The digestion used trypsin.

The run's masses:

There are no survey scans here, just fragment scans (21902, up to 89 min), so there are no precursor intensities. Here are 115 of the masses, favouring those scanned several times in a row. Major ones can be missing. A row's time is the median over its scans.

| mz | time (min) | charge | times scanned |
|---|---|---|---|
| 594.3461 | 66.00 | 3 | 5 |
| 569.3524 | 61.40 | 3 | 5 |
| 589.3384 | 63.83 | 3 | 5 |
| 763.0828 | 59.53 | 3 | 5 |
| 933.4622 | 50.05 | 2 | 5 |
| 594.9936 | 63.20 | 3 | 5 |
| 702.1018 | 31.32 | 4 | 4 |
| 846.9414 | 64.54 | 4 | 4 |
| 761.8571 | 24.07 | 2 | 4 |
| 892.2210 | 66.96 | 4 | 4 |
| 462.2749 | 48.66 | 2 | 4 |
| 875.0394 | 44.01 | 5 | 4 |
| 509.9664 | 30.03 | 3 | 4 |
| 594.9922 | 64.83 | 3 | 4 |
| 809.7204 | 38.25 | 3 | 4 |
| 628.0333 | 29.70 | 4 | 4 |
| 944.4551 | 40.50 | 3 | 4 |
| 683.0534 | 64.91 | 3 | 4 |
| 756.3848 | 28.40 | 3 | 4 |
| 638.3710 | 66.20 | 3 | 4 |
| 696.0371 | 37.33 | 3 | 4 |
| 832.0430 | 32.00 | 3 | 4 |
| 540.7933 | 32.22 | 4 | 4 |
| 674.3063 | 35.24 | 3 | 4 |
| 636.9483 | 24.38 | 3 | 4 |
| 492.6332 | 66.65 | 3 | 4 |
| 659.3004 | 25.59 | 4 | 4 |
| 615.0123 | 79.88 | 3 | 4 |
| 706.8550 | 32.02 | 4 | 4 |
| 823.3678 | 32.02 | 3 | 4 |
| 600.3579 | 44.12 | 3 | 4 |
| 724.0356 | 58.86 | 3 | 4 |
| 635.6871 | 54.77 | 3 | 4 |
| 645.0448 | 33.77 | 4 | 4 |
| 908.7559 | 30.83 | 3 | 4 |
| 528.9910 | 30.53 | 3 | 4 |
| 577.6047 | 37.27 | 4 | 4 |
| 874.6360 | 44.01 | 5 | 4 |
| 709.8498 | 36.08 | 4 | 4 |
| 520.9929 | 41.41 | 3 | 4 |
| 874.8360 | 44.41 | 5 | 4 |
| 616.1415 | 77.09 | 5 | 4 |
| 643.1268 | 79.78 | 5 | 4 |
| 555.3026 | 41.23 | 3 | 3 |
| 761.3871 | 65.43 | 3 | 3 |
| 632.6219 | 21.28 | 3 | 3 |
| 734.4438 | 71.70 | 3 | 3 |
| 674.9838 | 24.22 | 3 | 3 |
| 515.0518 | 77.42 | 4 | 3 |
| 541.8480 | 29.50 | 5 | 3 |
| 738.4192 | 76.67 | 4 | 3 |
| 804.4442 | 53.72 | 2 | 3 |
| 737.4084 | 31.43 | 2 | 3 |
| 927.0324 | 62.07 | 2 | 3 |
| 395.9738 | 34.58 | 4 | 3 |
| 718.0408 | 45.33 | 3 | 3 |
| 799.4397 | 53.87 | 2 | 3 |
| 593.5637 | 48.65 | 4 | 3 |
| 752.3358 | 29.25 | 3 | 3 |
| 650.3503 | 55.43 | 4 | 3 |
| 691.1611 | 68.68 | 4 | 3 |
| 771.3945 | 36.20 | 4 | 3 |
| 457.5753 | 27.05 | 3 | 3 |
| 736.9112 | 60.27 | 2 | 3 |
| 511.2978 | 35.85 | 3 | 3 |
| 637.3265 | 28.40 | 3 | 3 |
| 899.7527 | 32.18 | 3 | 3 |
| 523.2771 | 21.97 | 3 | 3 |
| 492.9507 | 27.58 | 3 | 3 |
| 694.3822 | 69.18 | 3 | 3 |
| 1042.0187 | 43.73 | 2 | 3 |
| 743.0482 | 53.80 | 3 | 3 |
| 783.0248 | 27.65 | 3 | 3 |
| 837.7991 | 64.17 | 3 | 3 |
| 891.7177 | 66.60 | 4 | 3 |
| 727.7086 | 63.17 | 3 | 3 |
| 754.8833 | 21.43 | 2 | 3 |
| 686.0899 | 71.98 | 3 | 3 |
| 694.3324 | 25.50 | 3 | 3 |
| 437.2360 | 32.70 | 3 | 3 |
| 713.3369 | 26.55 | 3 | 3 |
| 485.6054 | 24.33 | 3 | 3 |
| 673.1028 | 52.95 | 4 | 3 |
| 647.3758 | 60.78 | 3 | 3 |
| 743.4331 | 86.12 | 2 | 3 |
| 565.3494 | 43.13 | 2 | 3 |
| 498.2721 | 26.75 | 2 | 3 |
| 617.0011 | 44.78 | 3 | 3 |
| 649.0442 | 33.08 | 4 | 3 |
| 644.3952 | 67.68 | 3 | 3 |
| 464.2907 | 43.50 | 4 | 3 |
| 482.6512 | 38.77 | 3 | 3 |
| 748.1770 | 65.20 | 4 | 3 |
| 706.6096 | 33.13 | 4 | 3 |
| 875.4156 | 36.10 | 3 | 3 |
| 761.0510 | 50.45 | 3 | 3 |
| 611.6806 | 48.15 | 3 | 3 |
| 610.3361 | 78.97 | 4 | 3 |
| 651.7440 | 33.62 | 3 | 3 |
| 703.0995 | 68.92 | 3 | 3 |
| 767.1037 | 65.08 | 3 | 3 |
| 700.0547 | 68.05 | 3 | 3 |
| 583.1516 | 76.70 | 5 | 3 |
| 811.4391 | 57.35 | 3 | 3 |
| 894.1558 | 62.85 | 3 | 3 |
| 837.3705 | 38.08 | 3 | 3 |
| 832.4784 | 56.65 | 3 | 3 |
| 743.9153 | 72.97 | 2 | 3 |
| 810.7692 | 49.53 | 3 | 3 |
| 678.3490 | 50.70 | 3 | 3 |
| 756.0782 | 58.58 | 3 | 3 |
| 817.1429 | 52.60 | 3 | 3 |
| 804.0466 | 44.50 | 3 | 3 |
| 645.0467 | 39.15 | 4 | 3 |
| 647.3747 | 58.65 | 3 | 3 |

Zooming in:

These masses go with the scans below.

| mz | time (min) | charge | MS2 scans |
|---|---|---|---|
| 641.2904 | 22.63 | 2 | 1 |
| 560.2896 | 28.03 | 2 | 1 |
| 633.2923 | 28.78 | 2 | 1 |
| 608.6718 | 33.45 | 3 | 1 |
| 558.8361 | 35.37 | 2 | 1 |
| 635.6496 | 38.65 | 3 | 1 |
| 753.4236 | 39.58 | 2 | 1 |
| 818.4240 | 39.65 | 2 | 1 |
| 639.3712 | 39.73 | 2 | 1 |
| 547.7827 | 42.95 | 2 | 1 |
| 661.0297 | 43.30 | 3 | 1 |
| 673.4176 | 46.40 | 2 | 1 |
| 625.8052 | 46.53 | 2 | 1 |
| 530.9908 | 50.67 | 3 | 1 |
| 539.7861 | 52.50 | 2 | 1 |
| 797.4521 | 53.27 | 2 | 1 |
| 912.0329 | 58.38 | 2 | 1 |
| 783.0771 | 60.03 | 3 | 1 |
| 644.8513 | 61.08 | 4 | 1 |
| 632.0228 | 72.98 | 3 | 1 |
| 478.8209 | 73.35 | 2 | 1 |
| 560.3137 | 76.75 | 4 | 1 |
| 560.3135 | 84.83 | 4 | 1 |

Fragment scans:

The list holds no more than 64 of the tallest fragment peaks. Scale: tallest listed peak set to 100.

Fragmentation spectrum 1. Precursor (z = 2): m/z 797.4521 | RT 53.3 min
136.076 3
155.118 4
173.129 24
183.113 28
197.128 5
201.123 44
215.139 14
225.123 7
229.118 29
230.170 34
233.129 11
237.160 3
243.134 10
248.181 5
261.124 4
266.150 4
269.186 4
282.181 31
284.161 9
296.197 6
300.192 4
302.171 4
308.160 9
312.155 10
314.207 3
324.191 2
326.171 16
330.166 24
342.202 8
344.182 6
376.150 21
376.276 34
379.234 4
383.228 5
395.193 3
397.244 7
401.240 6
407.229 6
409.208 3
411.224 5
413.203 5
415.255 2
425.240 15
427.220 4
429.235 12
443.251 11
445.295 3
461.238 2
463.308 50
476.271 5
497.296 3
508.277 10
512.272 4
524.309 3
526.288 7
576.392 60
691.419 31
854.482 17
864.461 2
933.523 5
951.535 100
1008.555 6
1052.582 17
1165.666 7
Leading candidate: VTVELTPYDLSK(+229.16)
Confidence in the match: 99%
Labelled peaks:
| m/z | ion |
|---|---|
| 136.08 | Imm-Y |
| 173.13 | a2 |
| 183.11 | b2-H2O |
| 197.13 | internal LT-H2O |
| 201.12 | b2 |
| 215.14 | internal LT |
| 225.12 | internal EL-H2O |
| 229.12 | internal VE |
| 230.17 | whole tag |
| 233.13 | internal PY-CO |
| 243.13 | internal EL |
| 261.12 | internal PY |
| 282.18 | b3-H2O |
| 300.19 | b3 |
| 312.16 | internal TVE-H2O |
| 324.19 | internal VEL-H2O |
| 326.17 | internal ELT-H2O |
| 330.17 | internal TVE |
| 342.20 | internal VEL |
| 344.18 | internal ELT |
| 376.15 | internal PYD |
| 376.28 | y1 |
| 401.24 | a4 |
| 411.22 | b4-H2O |
| 429.24 | b4 |
| 443.25 | internal TVEL |
| 445.30 | y2-H2O |
| 463.31 | y2 |
| 476.27 | y6++ |
| 524.31 | b5-H2O |
| 576.39 | y3 |
| 691.42 | y4 |
| 854.48 | y5 |
| 933.52 | y6-H2O |
| 951.54 | y6 |
| 1052.58 | y7 |
| 1165.67 | y8 |

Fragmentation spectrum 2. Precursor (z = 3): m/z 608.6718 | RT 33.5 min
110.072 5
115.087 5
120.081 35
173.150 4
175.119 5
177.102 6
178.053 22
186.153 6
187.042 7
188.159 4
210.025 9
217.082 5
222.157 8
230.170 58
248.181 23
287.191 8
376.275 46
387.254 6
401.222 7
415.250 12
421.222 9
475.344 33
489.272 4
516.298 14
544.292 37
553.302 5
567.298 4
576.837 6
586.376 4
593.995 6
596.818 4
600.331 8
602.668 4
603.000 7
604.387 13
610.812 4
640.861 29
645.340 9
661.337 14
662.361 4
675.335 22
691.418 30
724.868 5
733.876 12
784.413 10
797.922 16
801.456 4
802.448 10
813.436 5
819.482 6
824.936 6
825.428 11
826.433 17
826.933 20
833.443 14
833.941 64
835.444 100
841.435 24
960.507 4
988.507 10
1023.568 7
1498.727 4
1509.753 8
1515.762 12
Leading candidate: (+229.16)-GQETRGFQSEVK(+229.16)
Confidence in the match: 99%
Labelled peaks:
| m/z | ion |
|---|---|
| 120.08 | Imm-F |
| 217.08 | internal SE |
| 230.17 | whole tag |
| 287.19 | b1 |
| 376.28 | y1 |
| 387.25 | a2 |
| 401.22 | b5++ |
| 415.25 | b2 |
| 421.22 | b6-NH3++ |
| 475.34 | y2 |
| 516.30 | a3 |
| 544.29 | b3 |
| 567.30 | b8++ |
| 586.38 | y3-H2O |
| 602.67 | precursor-H2O+++ |
| 603.00 | precursor-NH3+++ |
| 604.39 | y3 |
| 610.81 | b9++ |
| 640.86 | y9++ |
| 645.34 | b4 |
| 675.34 | b10++ |
| 691.42 | y4 |
| 724.87 | b11++ |
| 784.41 | b5-NH3 |
| 802.45 | y5-NH3 |
| 819.48 | y5 |
| 841.44 | b6-NH3 |
| 988.51 | b7-NH3 |
| 1023.57 | y7 |

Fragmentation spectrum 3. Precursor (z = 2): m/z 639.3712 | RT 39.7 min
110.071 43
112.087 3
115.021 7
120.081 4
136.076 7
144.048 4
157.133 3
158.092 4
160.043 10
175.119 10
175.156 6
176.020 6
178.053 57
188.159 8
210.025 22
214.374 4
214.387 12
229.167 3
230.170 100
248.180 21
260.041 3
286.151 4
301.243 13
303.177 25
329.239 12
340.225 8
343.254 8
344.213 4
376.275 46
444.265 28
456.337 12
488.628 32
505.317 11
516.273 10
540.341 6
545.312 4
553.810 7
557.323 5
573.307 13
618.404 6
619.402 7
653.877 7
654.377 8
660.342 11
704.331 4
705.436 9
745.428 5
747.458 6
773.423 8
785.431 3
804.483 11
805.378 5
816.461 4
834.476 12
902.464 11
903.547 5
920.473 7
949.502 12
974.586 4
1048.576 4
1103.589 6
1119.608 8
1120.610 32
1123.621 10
Leading candidate: (+229.16)-VDESLEK(+229.16)
Confidence in the match: 99%
Labelled peaks:
| m/z | ion |
|---|---|
| 230.17 | whole tag |
| 301.24 | a1 |
| 329.24 | b1 |
| 344.21 | y4-H2O++ |
| 376.28 | y1 |
| 444.27 | b2 |
| 505.32 | y2 |
| 545.31 | a3 |
| 573.31 | b3 |
| 618.40 | y3 |
| 660.34 | b4 |
| 705.44 | y4 |
| 745.43 | a5 |
| 773.42 | b5 |
| 816.46 | y5-H2O |
| 834.48 | y5 |
| 902.46 | b6 |
| 949.50 | y6 |

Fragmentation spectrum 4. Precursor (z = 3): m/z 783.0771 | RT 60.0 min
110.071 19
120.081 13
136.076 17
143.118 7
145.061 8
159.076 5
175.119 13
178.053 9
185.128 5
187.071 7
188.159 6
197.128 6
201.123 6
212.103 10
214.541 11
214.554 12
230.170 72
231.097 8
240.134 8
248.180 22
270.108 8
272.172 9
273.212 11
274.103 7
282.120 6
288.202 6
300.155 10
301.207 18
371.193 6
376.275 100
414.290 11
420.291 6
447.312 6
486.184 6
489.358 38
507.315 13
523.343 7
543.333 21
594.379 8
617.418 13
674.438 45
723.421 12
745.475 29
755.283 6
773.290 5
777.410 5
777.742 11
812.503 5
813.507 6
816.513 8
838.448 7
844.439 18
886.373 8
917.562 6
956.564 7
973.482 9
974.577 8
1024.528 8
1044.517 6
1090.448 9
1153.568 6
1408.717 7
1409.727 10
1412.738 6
Leading candidate: SGETEDATIADLAVGTAAGQIK(+229.16)
Confidence in the match: 99%
Labelled peaks:
| m/z | ion |
|---|---|
| 145.06 | b2 |
| 230.17 | whole tag |
| 274.10 | b3 |
| 300.16 | internal IAD |
| 371.19 | internal ADLA |
| 376.28 | y1 |
| 486.18 | b5-H2O |
| 489.36 | y2 |
| 617.42 | y3 |
| 674.44 | y4 |
| 745.48 | y5 |
| 773.29 | b8-H2O |
| 816.51 | y6 |
| 886.37 | b9-H2O |
| 917.56 | y7 |
| 956.56 | y8-H2O |
| 974.58 | y8 |
| 1090.45 | b11 |

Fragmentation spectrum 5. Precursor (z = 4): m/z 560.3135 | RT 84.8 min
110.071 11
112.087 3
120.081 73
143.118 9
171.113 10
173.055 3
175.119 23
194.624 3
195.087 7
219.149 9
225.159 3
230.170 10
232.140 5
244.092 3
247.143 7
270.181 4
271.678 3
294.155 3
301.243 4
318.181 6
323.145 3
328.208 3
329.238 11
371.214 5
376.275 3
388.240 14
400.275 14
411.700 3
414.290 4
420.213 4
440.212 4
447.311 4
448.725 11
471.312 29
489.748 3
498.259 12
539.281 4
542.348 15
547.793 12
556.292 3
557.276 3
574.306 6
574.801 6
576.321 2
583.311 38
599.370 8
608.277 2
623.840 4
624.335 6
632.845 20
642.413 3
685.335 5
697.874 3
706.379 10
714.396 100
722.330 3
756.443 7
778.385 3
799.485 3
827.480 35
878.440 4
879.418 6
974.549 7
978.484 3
Leading candidate: (+229.16)-VAAAGDLFVAVVGHQADGRR
Confidence in the match: 99%
Labelled peaks:
| m/z | ion |
|---|---|
| 110.07 | Imm-H |
| 112.09 | Imm-R-NH3 |
| 120.08 | Imm-F |
| 143.12 | internal VA-CO |
| 171.11 | internal VA |
| 173.06 | internal GD |
| 175.12 | y1 |
| 194.62 | y3++ |
| 195.09 | internal GH |
| 219.15 | internal FV-CO |
| 230.17 | whole tag |
| 244.09 | internal AGD |
| 247.14 | internal FV |
| 270.18 | internal VAV |
| 294.16 | internal VGH |
| 301.24 | a1 |
| 318.18 | internal FVA |
| 323.15 | internal GHQ |
| 329.24 | b1 |
| 371.21 | y3-NH3 |
| 388.24 | y3 |
| 400.28 | b2 |
| 411.70 | y7-NH3++ |
| 420.21 | y7++ |
| 440.21 | y8-NH3++ |
| 448.73 | y8++ |
| 471.31 | b3 |
| 489.75 | y9-NH3++ |
| 498.26 | y9++ |
| 539.28 | y10-NH3++ |
| 542.35 | b4 |
| 547.79 | y10++ |
| 556.29 | y5-H2O |
| 557.28 | y5-NH3 |
| 574.31 | y5 |
| 574.80 | y11-NH3++ |
| 583.31 | y11++ |
| 599.37 | b5 |
| 623.84 | y12-H2O++ |
| 624.34 | y12-NH3++ |
| 632.85 | y12++ |
| 685.34 | y6-NH3 |
| 706.38 | y13++ |
| 714.40 | b6 |
| 799.49 | a7 |
| 827.48 | b7 |
| 878.44 | y8-H2O |
| 879.42 | y8-NH3 |
| 974.55 | b8 |
| 978.48 | y9-NH3 |

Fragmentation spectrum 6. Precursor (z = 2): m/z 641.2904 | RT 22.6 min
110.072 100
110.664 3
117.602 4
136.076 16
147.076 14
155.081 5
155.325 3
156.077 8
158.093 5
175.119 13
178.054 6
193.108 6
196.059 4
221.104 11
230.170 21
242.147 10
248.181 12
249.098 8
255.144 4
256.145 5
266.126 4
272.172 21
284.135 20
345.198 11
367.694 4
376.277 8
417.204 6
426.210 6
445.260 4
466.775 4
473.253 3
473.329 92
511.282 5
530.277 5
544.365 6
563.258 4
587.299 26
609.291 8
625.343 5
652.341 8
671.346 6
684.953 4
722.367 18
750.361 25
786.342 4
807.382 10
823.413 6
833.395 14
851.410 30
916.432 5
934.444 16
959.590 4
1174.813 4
Leading candidate: (+229.16)-DQGGYTM(+15.99)HQ
Confidence in the match: 99%
Labelled peaks:
| m/z | ion |
|---|---|
| 110.07 | Imm-H |
| 136.08 | Imm-Y |
| 147.08 | y1 |
| 230.17 | whole tag |
| 266.13 | y2-H2O |
| 284.14 | y2 |
| 345.20 | b1 |
| 445.26 | a2 |
| 473.25 | b2 |
| 530.28 | b3 |
| 587.30 | b4 |
| 609.29 | precursor-CH4SO++ |
| 722.37 | a5 |
| 750.36 | b5 |
| 823.41 | a6 |
| 833.40 | b6-H2O |
| 851.41 | b6 |
| 934.44 | b7-CH4SO |

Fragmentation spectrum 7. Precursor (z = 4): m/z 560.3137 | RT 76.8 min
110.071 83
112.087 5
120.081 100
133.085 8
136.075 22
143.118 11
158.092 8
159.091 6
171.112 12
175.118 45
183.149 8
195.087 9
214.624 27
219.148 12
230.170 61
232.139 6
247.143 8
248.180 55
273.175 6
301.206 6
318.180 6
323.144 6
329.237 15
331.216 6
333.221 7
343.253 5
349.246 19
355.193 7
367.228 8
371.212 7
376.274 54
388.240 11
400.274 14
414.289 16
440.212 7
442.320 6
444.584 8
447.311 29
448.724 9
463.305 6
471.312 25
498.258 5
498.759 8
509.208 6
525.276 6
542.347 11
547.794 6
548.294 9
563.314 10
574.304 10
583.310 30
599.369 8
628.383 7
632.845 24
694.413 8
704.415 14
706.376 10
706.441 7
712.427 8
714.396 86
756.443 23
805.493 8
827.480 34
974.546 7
The same precursor as scan 5, but 8 min earlier. Recurring here: scan 5's y3, y5, y8++, y9++, y10++, y11++, y12++ and y13++.
Leading candidate: (+229.16)-VAAAGDLFVAVVGHQADGRR
Confidence in the match: 99%
Labelled peaks:
| m/z | ion |
|---|---|
| 110.07 | Imm-H |
| 112.09 | Imm-R-NH3 |
| 120.08 | Imm-F |
| 143.12 | internal VA-CO |
| 158.09 | y1-NH3 |
| 171.11 | internal VA |
| 175.12 | y1 |
| 195.09 | internal GH |
| 219.15 | internal FV-CO |
| 230.17 | whole tag |
| 247.14 | internal FV |
| 318.18 | internal FVA |
| 323.14 | internal GHQ |
| 329.24 | b1 |
| 331.22 | y2 |
| 371.21 | y3-NH3 |
| 388.24 | y3 |
| 400.27 | b2 |
| 440.21 | y8-NH3++ |
| 448.72 | y8++ |
| 471.31 | b3 |
| 498.26 | y9++ |
| 542.35 | b4 |
| 547.79 | y10++ |
| 574.30 | y5 |
| 583.31 | y11++ |
| 599.37 | b5 |
| 632.85 | y12++ |
| 706.38 | y13++ |
| 714.40 | b6 |
| 827.48 | b7 |
| 974.55 | b8 |

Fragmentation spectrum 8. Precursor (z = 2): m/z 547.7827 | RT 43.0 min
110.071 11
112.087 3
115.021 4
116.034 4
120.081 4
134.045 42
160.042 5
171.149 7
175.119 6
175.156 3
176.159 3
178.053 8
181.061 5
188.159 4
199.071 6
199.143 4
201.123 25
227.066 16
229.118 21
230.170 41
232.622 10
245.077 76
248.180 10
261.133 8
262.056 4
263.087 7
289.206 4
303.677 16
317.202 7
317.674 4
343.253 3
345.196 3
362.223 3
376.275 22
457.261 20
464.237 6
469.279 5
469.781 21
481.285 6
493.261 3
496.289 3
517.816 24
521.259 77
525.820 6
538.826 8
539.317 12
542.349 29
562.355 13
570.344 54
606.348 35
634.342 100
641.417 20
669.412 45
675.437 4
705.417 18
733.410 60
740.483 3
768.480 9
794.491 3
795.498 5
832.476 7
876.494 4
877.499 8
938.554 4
Leading candidate: (+229.16)-SM(+15.99)GLVVED
Confidence in the match: 99%
Labelled peaks:
| m/z | ion |
|---|---|
| 116.03 | y1-H2O |
| 134.05 | y1 |
| 230.17 | whole tag |
| 245.08 | y2-H2O |
| 263.09 | y2 |
| 289.21 | a1 |
| 317.20 | b1 |
| 457.26 | b3-CH4SO |
| 464.24 | b2 |
| 493.26 | a3 |
| 521.26 | b3 |
| 570.34 | b4-CH4SO |
| 606.35 | a4 |
| 634.34 | b4 |
| 669.41 | b5-CH4SO |
| 705.42 | a5 |
| 733.41 | b5 |
| 768.48 | b6-CH4SO |
| 832.48 | b6 |

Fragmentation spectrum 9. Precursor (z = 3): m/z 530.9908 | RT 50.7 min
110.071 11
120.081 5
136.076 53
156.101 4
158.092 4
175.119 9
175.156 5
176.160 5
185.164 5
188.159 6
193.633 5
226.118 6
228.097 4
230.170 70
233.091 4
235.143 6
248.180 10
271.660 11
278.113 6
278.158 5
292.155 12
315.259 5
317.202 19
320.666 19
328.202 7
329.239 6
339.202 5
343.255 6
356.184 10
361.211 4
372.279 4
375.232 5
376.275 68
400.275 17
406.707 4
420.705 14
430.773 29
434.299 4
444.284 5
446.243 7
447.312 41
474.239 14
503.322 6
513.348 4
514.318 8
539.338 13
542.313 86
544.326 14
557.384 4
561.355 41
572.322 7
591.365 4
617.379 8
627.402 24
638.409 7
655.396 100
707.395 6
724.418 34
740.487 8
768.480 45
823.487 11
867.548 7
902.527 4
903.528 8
Leading candidate: (+229.16)-SPQLLVYNAK(+229.16)
Confidence in the match: 99%
Labelled peaks:
| m/z | ion |
|---|---|
| 136.08 | Imm-Y |
| 226.12 | internal PQ |
| 230.17 | whole tag |
| 278.11 | internal YN |
| 317.20 | b1 |
| 339.20 | internal PQL |
| 376.28 | y1 |
| 447.31 | y2 |
| 514.32 | a3 |
| 542.31 | b3 |
| 544.33 | y3-NH3 |
| 561.36 | y3 |
| 627.40 | a4 |
| 655.40 | b4 |
| 707.40 | y4-NH3 |
| 724.42 | y4 |
| 740.49 | a5 |
| 768.48 | b5 |
| 823.49 | y5 |
| 867.55 | b6 |

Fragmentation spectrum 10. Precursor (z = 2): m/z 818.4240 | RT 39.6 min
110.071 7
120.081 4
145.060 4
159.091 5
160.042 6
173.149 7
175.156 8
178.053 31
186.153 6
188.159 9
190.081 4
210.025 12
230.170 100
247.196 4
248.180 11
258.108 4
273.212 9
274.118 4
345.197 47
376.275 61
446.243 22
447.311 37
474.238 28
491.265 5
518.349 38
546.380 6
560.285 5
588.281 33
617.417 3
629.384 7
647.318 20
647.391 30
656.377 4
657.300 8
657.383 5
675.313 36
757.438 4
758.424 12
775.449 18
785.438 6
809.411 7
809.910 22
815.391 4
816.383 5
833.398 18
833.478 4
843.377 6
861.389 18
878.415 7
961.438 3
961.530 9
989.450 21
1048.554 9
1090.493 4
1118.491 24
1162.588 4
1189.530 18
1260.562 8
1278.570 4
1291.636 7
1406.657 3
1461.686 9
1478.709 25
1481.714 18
Leading candidate: (+229.16)-DENSWQEAAK(+229.16)
Confidence in the match: 99%
Labelled peaks:
| m/z | ion |
|---|---|
| 159.09 | Imm-W |
| 230.17 | whole tag |
| 258.11 | internal QE |
| 274.12 | internal SW |
| 345.20 | b1 |
| 376.28 | y1 |
| 446.24 | a2 |
| 447.31 | y2 |
| 474.24 | b2 |
| 518.35 | y3 |
| 560.29 | a3 |
| 588.28 | b3 |
| 629.38 | y4-H2O |
| 647.32 | a4 |
| 647.39 | y4 |
| 657.30 | b4-H2O |
| 675.31 | b4 |
| 757.44 | y5-H2O |
| 758.42 | y5-NH3 |
| 775.45 | y5 |
| 809.41 | precursor-H2O++ |
| 809.91 | precursor-NH3++ |
| 833.40 | a5 |
| 843.38 | b5-H2O |
| 861.39 | b5 |
| 961.53 | y6 |
| 989.45 | b6 |
| 1048.55 | y7 |
| 1090.49 | a7 |
| 1118.49 | b7 |
| 1189.53 | b8 |
| 1260.56 | b9 |
| 1291.64 | y9 |

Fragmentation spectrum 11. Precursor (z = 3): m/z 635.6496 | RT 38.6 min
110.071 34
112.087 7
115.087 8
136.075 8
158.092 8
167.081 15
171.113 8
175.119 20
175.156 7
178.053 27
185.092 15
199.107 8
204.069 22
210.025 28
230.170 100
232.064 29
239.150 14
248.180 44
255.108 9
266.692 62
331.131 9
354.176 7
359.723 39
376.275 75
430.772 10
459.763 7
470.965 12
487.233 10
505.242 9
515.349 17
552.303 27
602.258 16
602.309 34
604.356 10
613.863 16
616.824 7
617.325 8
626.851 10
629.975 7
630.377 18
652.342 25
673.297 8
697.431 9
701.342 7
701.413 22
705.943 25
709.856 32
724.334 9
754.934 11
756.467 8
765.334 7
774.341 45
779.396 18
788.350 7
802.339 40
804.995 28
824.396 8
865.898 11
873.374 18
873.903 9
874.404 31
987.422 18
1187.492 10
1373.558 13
Leading candidate: not identified

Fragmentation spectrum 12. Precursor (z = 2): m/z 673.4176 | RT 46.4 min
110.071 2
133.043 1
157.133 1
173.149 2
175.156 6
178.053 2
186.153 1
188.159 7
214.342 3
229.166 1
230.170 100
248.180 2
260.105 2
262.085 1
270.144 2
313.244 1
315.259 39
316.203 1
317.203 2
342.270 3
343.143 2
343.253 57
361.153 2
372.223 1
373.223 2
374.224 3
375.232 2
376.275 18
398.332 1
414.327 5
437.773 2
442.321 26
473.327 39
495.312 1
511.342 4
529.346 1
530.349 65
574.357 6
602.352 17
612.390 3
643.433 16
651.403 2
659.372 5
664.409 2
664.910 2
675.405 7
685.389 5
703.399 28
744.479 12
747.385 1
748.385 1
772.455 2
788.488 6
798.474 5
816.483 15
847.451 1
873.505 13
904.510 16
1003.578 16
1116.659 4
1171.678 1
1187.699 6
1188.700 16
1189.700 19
Leading candidate: (+229.16)-IVC(+57.02)TIGPK(+229.16)
Confidence in the match: 99%
Labelled peaks:
| m/z | ion |
|---|---|
| 133.04 | Imm-C(cam) |
| 230.17 | whole tag |
| 260.11 | internal VC(+57.02) |
| 262.09 | internal C(+57.02)T |
| 315.26 | a1 |
| 343.14 | internal VC(+57.02)T-H2O |
| 343.25 | b1 |
| 361.15 | internal VC(+57.02)T |
| 376.28 | y1 |
| 414.33 | a2 |
| 442.32 | b2 |
| 473.33 | y2 |
| 530.35 | y3 |
| 574.36 | a3 |
| 602.35 | b3 |
| 643.43 | y4 |
| 664.41 | precursor-H2O++ |
| 664.91 | precursor-H2O++ 13C |
| 675.41 | a4 |
| 685.39 | b4-H2O |
| 703.40 | b4 |
| 744.48 | y5 |
| 788.49 | a5 |
| 798.47 | b5-H2O |
| 816.48 | b5 |
| 873.51 | b6 |
| 904.51 | y6 |
| 1003.58 | y7 |

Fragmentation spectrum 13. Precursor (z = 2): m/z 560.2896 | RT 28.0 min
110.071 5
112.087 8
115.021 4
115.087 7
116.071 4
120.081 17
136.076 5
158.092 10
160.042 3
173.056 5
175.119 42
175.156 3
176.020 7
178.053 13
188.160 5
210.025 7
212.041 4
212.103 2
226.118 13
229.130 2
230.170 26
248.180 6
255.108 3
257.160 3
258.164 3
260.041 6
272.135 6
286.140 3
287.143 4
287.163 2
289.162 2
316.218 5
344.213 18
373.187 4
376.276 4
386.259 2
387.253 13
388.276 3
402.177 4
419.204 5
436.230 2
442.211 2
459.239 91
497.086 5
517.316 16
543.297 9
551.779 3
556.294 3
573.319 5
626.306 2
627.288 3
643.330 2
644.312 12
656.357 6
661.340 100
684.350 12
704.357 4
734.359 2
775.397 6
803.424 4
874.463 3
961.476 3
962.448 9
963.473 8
Leading candidate: (+229.16)-NDPQFNR
Confidence in the match: 99%
Labelled peaks:
| m/z | ion |
|---|---|
| 112.09 | Imm-R-NH3 |
| 120.08 | Imm-F |
| 158.09 | y1-NH3 |
| 175.12 | y1 |
| 226.12 | internal PQ |
| 230.17 | whole tag |
| 272.14 | y2-NH3 |
| 289.16 | y2 |
| 316.22 | a1 |
| 344.21 | b1 |
| 373.19 | internal PQF |
| 419.20 | y3-NH3 |
| 436.23 | y3 |
| 442.21 | b2-NH3 |
| 459.24 | b2 |
| 551.78 | precursor-NH3++ |
| 556.29 | b3 |
| 644.31 | y5-NH3 |
| 656.36 | a4 |
| 661.34 | y5 |
| 684.35 | b4 |
Looks chimeric with: (+229.16)-GVC(+57.02)GTAVAR/2 at m/z 560.31, with b2 386.26, b5 704.36, y7 734.36, b6 775.40, b7 874.46

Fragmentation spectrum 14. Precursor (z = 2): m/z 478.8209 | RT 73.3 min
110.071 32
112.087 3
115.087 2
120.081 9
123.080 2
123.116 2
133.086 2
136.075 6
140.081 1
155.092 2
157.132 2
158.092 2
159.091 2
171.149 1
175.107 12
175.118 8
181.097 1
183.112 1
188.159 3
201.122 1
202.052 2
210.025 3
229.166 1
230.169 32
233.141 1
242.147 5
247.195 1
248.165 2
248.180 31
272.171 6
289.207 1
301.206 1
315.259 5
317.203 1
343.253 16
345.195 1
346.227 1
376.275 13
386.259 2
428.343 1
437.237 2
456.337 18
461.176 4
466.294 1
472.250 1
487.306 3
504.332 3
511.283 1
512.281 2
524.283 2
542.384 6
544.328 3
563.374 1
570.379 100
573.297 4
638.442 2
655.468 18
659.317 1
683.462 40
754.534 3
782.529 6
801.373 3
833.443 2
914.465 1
Leading candidate: (+229.16)-LLNLVVG
Confidence in the match: 75%
Labelled peaks:
| m/z | ion |
|---|---|
| 175.11 | y2 |
| 230.17 | whole tag |
| 315.26 | a1 |
| 343.25 | b1 |
| 428.34 | a2 |
| 456.34 | b2 |
| 542.38 | a3 |
| 570.38 | b3 |
| 655.47 | a4 |
| 683.46 | b4 |
| 754.53 | a5 |
| 782.53 | b5 |

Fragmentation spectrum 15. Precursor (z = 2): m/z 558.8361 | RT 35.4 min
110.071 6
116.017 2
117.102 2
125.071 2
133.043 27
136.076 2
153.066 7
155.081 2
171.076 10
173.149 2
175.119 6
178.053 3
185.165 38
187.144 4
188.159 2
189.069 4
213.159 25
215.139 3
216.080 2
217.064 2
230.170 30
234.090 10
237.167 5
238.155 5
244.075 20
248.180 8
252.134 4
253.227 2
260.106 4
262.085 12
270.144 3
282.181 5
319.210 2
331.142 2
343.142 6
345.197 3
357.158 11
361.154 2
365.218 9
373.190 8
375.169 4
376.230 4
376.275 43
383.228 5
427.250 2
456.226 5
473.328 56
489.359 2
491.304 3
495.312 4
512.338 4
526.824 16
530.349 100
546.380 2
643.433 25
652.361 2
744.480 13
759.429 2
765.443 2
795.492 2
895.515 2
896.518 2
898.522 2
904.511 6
Compared with scan 12, the neutral mass is about 229.16 Da lighter. The peaks in common include that scan's y1, y2, y3, y4, y5 and y6. Shifted by that mass: scan 12's b2 to 213.16, b3 to 373.19.
Leading candidate: IVC(+57.02)TIGPK(+229.16)
Confidence in the match: 99%
Labelled peaks:
| m/z | ion |
|---|---|
| 133.04 | Imm-C(cam) |
| 155.08 | internal GP |
| 185.17 | a2 |
| 187.14 | internal TI-CO |
| 213.16 | b2 |
| 215.14 | internal TI |
| 230.17 | whole tag |
| 234.09 | internal C(+57.02)T-CO |
| 244.08 | internal C(+57.02)T-H2O |
| 260.11 | internal VC(+57.02) |
| 262.09 | internal C(+57.02)T |
| 343.14 | internal VC(+57.02)T-H2O |
| 345.20 | a3 |
| 357.16 | internal C(+57.02)TI-H2O |
| 361.15 | internal VC(+57.02)T |
| 373.19 | b3 |
| 375.17 | internal C(+57.02)TI |
| 376.28 | y1 |
| 456.23 | b4-H2O |
| 473.33 | y2 |
| 512.34 | y3-H2O |
| 530.35 | y3 |
| 643.43 | y4 |
| 744.48 | y5 |
| 904.51 | y6 |

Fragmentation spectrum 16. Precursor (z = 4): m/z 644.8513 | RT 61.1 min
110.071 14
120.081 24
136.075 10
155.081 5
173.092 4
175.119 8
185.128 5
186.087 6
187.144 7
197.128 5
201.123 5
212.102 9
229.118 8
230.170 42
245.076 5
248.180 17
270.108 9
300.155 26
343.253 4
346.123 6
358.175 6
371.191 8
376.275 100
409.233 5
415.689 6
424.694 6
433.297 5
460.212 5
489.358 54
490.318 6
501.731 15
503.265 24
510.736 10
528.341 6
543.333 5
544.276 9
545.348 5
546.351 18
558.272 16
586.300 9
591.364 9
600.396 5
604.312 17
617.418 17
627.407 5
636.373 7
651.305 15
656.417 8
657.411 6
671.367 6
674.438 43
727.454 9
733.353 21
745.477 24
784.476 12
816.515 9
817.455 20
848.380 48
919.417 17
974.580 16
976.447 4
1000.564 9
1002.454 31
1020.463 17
Relative to scan 4, the neutral mass is about 229.17 Da heavier. Shared peaks include scan 4's y1, y2, y3, y4, y5, y6 and y8. Shifted by that mass: scan 4's b3 to 503.27.
Leading candidate: (+229.16)-SGETEDATIADLAVGTAAGQIK(+229.16)
Confidence in the match: 99%
Labelled peaks:
| m/z | ion |
|---|---|
| 155.08 | internal AT-H2O |
| 173.09 | internal AT |
| 185.13 | internal IA |
| 186.09 | internal GQ |
| 201.12 | internal DL-CO |
| 229.12 | internal DL |
| 230.17 | whole tag |
| 245.08 | internal ED |
| 300.16 | internal IAD |
| 346.12 | internal TED |
| 371.19 | internal ADLA |
| 376.28 | y1 |
| 489.36 | y2 |
| 503.27 | b3 |
| 586.30 | b4-H2O |
| 600.40 | y3-NH3 |
| 604.31 | b4 |
| 617.42 | y3 |
| 657.41 | y4-NH3 |
| 674.44 | y4 |
| 733.35 | b5 |
| 745.48 | y5 |
| 816.52 | y6 |
| 848.38 | b6 |
| 919.42 | b7 |
| 974.58 | y8 |
| 1002.45 | b8-H2O |
| 1020.46 | b8 |
Looks chimeric with: (+229.16)-IAELAGFSVPENTK(+229.16)/3 at m/z 645.37, with b3 543.33, y3 591.36, b4 656.42, b5 727.45, b6 784.48, y5 817.46

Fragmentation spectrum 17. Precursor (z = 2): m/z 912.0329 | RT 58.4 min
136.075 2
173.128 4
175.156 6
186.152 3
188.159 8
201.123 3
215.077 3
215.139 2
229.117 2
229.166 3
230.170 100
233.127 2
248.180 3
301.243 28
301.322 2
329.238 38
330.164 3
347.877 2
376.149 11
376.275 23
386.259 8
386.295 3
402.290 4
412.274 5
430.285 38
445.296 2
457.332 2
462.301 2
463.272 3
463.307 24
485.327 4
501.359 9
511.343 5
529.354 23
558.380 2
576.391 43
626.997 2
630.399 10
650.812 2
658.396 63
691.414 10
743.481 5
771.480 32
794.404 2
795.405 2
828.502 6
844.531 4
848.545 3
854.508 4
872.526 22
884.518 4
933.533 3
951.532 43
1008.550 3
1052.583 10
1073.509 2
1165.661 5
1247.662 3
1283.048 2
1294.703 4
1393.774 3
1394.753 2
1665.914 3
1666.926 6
Compared with scan 1, this peptide measures about 229.16 Da heavier. Shared peaks include that scan's y1, y2, y3, y4, y6, y7 and y8. Shifted by that mass: scan 1's b2 to 430.29, b3 to 529.35, b4 to 658.40.
Leading candidate: (+229.16)-VTVELTPYDLSK(+229.16)
Confidence in the match: 99%
Labelled peaks:
| m/z | ion |
|---|---|
| 136.08 | Imm-Y |
| 173.13 | internal TV-CO |
| 201.12 | internal TV |
| 215.14 | internal LT |
| 229.12 | internal VE |
| 230.17 | whole tag |
| 301.24 | a1 |
| 329.24 | b1 |
| 330.16 | internal TVE |
| 376.15 | internal PYD |
| 376.28 | y1 |
| 402.29 | a2 |
| 412.27 | b2-H2O |
| 430.29 | b2 |
| 445.30 | y2-H2O |
| 463.31 | y2 |
| 501.36 | a3 |
| 511.34 | b3-H2O |
| 529.35 | b3 |
| 558.38 | y3-H2O |
| 576.39 | y3 |
| 630.40 | a4 |
| 658.40 | b4 |
| 691.41 | y4 |
| 743.48 | a5 |
| 771.48 | b5 |
| 844.53 | a6 |
| 872.53 | b6 |
| 951.53 | y6 |
| 1052.58 | y7 |
| 1165.66 | y8 |
| 1247.66 | b9 |
| 1294.70 | y9 |
| 1393.77 | y10 |

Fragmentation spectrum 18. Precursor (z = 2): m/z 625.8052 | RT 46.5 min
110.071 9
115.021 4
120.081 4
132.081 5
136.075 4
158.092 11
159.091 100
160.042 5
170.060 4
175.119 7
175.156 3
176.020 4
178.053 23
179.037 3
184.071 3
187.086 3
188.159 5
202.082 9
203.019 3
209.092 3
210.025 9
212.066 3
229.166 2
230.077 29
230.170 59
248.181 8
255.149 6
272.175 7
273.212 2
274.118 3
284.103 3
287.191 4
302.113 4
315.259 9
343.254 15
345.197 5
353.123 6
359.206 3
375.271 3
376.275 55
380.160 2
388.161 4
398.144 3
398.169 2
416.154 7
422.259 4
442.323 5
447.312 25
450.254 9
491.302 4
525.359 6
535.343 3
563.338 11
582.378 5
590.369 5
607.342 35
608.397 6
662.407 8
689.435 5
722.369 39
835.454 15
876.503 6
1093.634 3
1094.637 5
Leading candidate: no confident match
Some peaks fit a peptide that may have been co-isolated: (+229.16)-GYIVVDK(+229.16)/2 at m/z 626.39, with y1 376.28, b2 450.25, y2 491.30, b3 563.34, y3 590.37, b4 662.41, y4 689.44, b6 876.50

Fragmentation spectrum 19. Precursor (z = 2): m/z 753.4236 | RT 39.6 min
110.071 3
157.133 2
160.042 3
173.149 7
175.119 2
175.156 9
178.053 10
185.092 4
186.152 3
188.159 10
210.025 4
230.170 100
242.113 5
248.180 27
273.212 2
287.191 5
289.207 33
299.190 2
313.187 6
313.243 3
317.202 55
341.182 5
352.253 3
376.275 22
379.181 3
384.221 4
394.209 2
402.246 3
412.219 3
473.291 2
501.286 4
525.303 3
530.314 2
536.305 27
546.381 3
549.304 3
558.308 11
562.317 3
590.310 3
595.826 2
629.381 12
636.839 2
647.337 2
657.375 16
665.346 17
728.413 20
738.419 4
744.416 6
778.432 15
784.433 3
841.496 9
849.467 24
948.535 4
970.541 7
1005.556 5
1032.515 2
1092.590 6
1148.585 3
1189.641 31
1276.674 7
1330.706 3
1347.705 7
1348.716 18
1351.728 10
Leading candidate: (+229.16)-SPSGVALEC(+57.02)K(+229.16)
Confidence in the match: 99%
Labelled peaks:
| m/z | ion |
|---|---|
| 185.09 | internal PS |
| 230.17 | whole tag |
| 242.11 | internal PSG |
| 289.21 | a1 |
| 317.20 | b1 |
| 341.18 | internal PSGV |
| 376.28 | y1 |
| 412.22 | internal PSGVA |
| 473.29 | a3 |
| 501.29 | b3 |
| 525.30 | internal PSGVAL |
| 530.31 | a4 |
| 536.31 | y2 |
| 558.31 | b4 |
| 629.38 | a5 |
| 647.34 | y3-H2O |
| 657.38 | b5 |
| 665.35 | y3 |
| 728.41 | b6 |
| 744.42 | precursor-H2O++ |
| 778.43 | y4 |
| 841.50 | b7 |
| 849.47 | y5 |
| 948.54 | y6 |
| 970.54 | b8 |
| 1005.56 | y7 |
| 1092.59 | y8 |
| 1189.64 | y9 |

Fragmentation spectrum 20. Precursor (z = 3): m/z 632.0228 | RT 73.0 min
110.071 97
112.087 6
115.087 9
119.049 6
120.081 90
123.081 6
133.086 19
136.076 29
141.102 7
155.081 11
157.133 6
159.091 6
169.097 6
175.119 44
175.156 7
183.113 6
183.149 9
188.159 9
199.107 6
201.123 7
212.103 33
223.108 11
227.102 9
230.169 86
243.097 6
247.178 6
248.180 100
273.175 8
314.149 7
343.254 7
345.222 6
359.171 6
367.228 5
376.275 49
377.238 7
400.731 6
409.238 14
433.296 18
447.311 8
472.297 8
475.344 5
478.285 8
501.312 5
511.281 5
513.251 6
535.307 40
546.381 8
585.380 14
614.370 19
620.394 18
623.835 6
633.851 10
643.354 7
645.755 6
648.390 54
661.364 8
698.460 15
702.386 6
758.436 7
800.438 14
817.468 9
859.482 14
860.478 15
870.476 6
Leading candidate: (+229.16)-FTGIPNFAPELFRR
Confidence in the match: 99%
Labelled peaks:
| m/z | ion |
|---|---|
| 112.09 | Imm-R-NH3 |
| 120.08 | Imm-F |
| 175.12 | y1 |
| 230.17 | whole tag |
| 359.17 | internal PNF |
| 377.24 | b1 |
| 409.24 | y6++ |
| 478.29 | b2 |
| 535.31 | b3 |
| 620.39 | a4 |
| 623.84 | y10++ |
| 643.35 | internal PELFR |
| 648.39 | b4 |
| 800.44 | y6-NH3 |
| 817.47 | y6 |
| 859.48 | b6 |
| 860.48 | b13++ |

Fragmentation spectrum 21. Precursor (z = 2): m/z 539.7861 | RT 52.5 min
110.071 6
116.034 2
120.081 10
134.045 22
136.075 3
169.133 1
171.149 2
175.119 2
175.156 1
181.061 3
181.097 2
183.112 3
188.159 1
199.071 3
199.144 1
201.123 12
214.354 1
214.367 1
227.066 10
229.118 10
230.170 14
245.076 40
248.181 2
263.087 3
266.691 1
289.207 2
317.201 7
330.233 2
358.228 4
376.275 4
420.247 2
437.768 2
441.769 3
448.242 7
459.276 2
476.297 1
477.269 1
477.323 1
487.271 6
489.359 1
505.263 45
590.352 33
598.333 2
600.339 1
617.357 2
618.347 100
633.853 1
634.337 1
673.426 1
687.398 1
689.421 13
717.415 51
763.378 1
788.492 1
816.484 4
Compared with scan 8, this peptide measures about 15.99 Da lighter. Shared peaks include that scan's b1, y1 and y2. Shifted by that mass: scan 8's b2 to 448.24, b3 to 505.26, b4 to 618.35, b5 to 717.42, b6 to 816.48.
Leading candidate: (+229.16)-SMGLVVED
Confidence in the match: 99%
Labelled peaks:
| m/z | ion |
|---|---|
| 116.03 | y1-H2O |
| 134.05 | y1 |
| 171.15 | internal VV-CO |
| 199.14 | internal VV |
| 201.12 | internal VE-CO |
| 229.12 | internal VE |
| 230.17 | whole tag |
| 245.08 | y2-H2O |
| 263.09 | y2 |
| 289.21 | a1 |
| 317.20 | b1 |
| 420.25 | a2 |
| 448.24 | b2 |
| 477.27 | a3 |
| 505.26 | b3 |
| 590.35 | a4 |
| 600.34 | b4-H2O |
| 618.35 | b4 |
| 689.42 | a5 |
| 717.42 | b5 |
| 788.49 | a6 |
| 816.48 | b6 |

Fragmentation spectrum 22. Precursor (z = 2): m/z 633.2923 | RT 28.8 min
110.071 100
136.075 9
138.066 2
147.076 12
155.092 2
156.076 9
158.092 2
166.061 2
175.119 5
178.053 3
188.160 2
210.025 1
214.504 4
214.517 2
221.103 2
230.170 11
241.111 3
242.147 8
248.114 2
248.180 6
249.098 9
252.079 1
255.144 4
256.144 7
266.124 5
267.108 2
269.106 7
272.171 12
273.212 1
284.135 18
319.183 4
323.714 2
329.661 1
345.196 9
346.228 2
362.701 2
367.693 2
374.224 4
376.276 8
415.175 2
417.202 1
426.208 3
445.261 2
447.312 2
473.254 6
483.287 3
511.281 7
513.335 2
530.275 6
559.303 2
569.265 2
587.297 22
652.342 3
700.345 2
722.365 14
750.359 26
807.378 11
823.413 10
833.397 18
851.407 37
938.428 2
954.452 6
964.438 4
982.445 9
Against scan 6, this peptide measures about 16.00 Da lighter. Shared peaks include that scan's b1, b2, b3, b4, b5, b6, y1 and y2.
Leading candidate: (+229.16)-DQGGYTMHQ
Confidence in the match: 99%
Labelled peaks:
| m/z | ion |
|---|---|
| 110.07 | Imm-H |
| 136.08 | Imm-Y |
| 147.08 | y1 |
| 230.17 | whole tag |
| 241.11 | internal MH-CO |
| 266.12 | y2-H2O |
| 267.11 | y2-NH3 |
| 269.11 | internal MH |
| 284.14 | y2 |
| 345.20 | b1 |
| 415.18 | y3 |
| 445.26 | a2 |
| 473.25 | b2 |
| 530.28 | b3 |
| 559.30 | a4 |
| 587.30 | b4 |
| 722.37 | a5 |
| 750.36 | b5 |
| 823.41 | a6 |
| 833.40 | b6-H2O |
| 851.41 | b6 |
| 954.45 | a7 |
| 964.44 | b7-H2O |
| 982.45 | b7 |

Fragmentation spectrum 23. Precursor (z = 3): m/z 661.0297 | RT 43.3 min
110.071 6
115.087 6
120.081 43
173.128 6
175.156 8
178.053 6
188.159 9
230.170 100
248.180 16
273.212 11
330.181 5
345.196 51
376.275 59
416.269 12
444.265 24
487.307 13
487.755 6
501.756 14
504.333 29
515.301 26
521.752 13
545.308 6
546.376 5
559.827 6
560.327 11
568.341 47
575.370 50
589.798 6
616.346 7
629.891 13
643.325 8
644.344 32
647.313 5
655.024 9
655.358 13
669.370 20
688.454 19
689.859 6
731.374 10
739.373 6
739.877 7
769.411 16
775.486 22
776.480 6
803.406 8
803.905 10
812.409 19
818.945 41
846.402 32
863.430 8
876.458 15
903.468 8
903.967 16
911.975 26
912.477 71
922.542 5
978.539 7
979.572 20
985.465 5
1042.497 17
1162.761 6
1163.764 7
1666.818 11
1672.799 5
Leading candidate: (+229.16)-DVAESDRGFSLAQK(+229.16)
Confidence in the match: 99%
Labelled peaks:
| m/z | ion |
|---|---|
| 120.08 | Imm-F |
| 230.17 | whole tag |
| 345.20 | b1 |
| 376.28 | y1 |
| 416.27 | a2 |
| 444.27 | b2 |
| 487.31 | a3 |
| 501.76 | b7++ |
| 504.33 | y2 |
| 515.30 | b3 |
| 521.75 | b8-NH3++ |
| 559.83 | y8-NH3++ |
| 568.34 | y8++ |
| 575.37 | y3 |
| 616.35 | a4 |
| 644.34 | b4 |
| 647.31 | b10++ |
| 655.02 | precursor-H2O+++ |
| 655.36 | precursor-NH3+++ |
| 669.37 | y10++ |
| 688.45 | y4 |
| 731.37 | b5 |
| 739.37 | b12++ |
| 739.88 | b12++ 13C |
| 769.41 | y12++ |
| 775.49 | y5 |
| 803.41 | b13++ |
| 803.91 | b13++ 13C |
| 818.95 | y13++ |
| 846.40 | b6 |
| 979.57 | y7 |
| 1042.50 | b8-NH3 |

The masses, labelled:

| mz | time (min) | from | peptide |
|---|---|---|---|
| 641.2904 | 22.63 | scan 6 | (+229.16)-DQGGYTM(+15.99)HQ |
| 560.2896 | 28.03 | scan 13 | (+229.16)-NDPQFNR |
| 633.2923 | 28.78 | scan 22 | (+229.16)-DQGGYTMHQ |
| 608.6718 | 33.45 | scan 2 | (+229.16)-GQETRGFQSEVK(+229.16) |
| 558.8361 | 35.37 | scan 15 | IVC(+57.02)TIGPK(+229.16) |
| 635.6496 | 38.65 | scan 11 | no label |
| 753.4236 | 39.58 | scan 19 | (+229.16)-SPSGVALEC(+57.02)K(+229.16) |
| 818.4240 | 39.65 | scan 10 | (+229.16)-DENSWQEAAK(+229.16) |
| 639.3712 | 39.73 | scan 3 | (+229.16)-VDESLEK(+229.16) |
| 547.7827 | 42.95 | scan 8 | (+229.16)-SM(+15.99)GLVVED |
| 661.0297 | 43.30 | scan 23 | (+229.16)-DVAESDRGFSLAQK(+229.16) |
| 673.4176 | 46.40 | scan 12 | (+229.16)-IVC(+57.02)TIGPK(+229.16) |
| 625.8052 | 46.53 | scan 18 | no label |
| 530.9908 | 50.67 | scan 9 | (+229.16)-SPQLLVYNAK(+229.16) |
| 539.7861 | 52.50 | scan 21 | (+229.16)-SMGLVVED |
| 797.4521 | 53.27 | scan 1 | VTVELTPYDLSK(+229.16) |
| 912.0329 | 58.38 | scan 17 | (+229.16)-VTVELTPYDLSK(+229.16) |
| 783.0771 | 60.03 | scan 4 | SGETEDATIADLAVGTAAGQIK(+229.16) |
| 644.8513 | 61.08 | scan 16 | (+229.16)-SGETEDATIADLAVGTAAGQIK(+229.16) |
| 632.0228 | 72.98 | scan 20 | (+229.16)-FTGIPNFAPELFRR |
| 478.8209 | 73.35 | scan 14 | (+229.16)-LLNLVVG (uncertain) |
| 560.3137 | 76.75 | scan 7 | (+229.16)-VAAAGDLFVAVVGHQADGRR |
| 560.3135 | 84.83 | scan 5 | (+229.16)-VAAAGDLFVAVVGHQADGRR |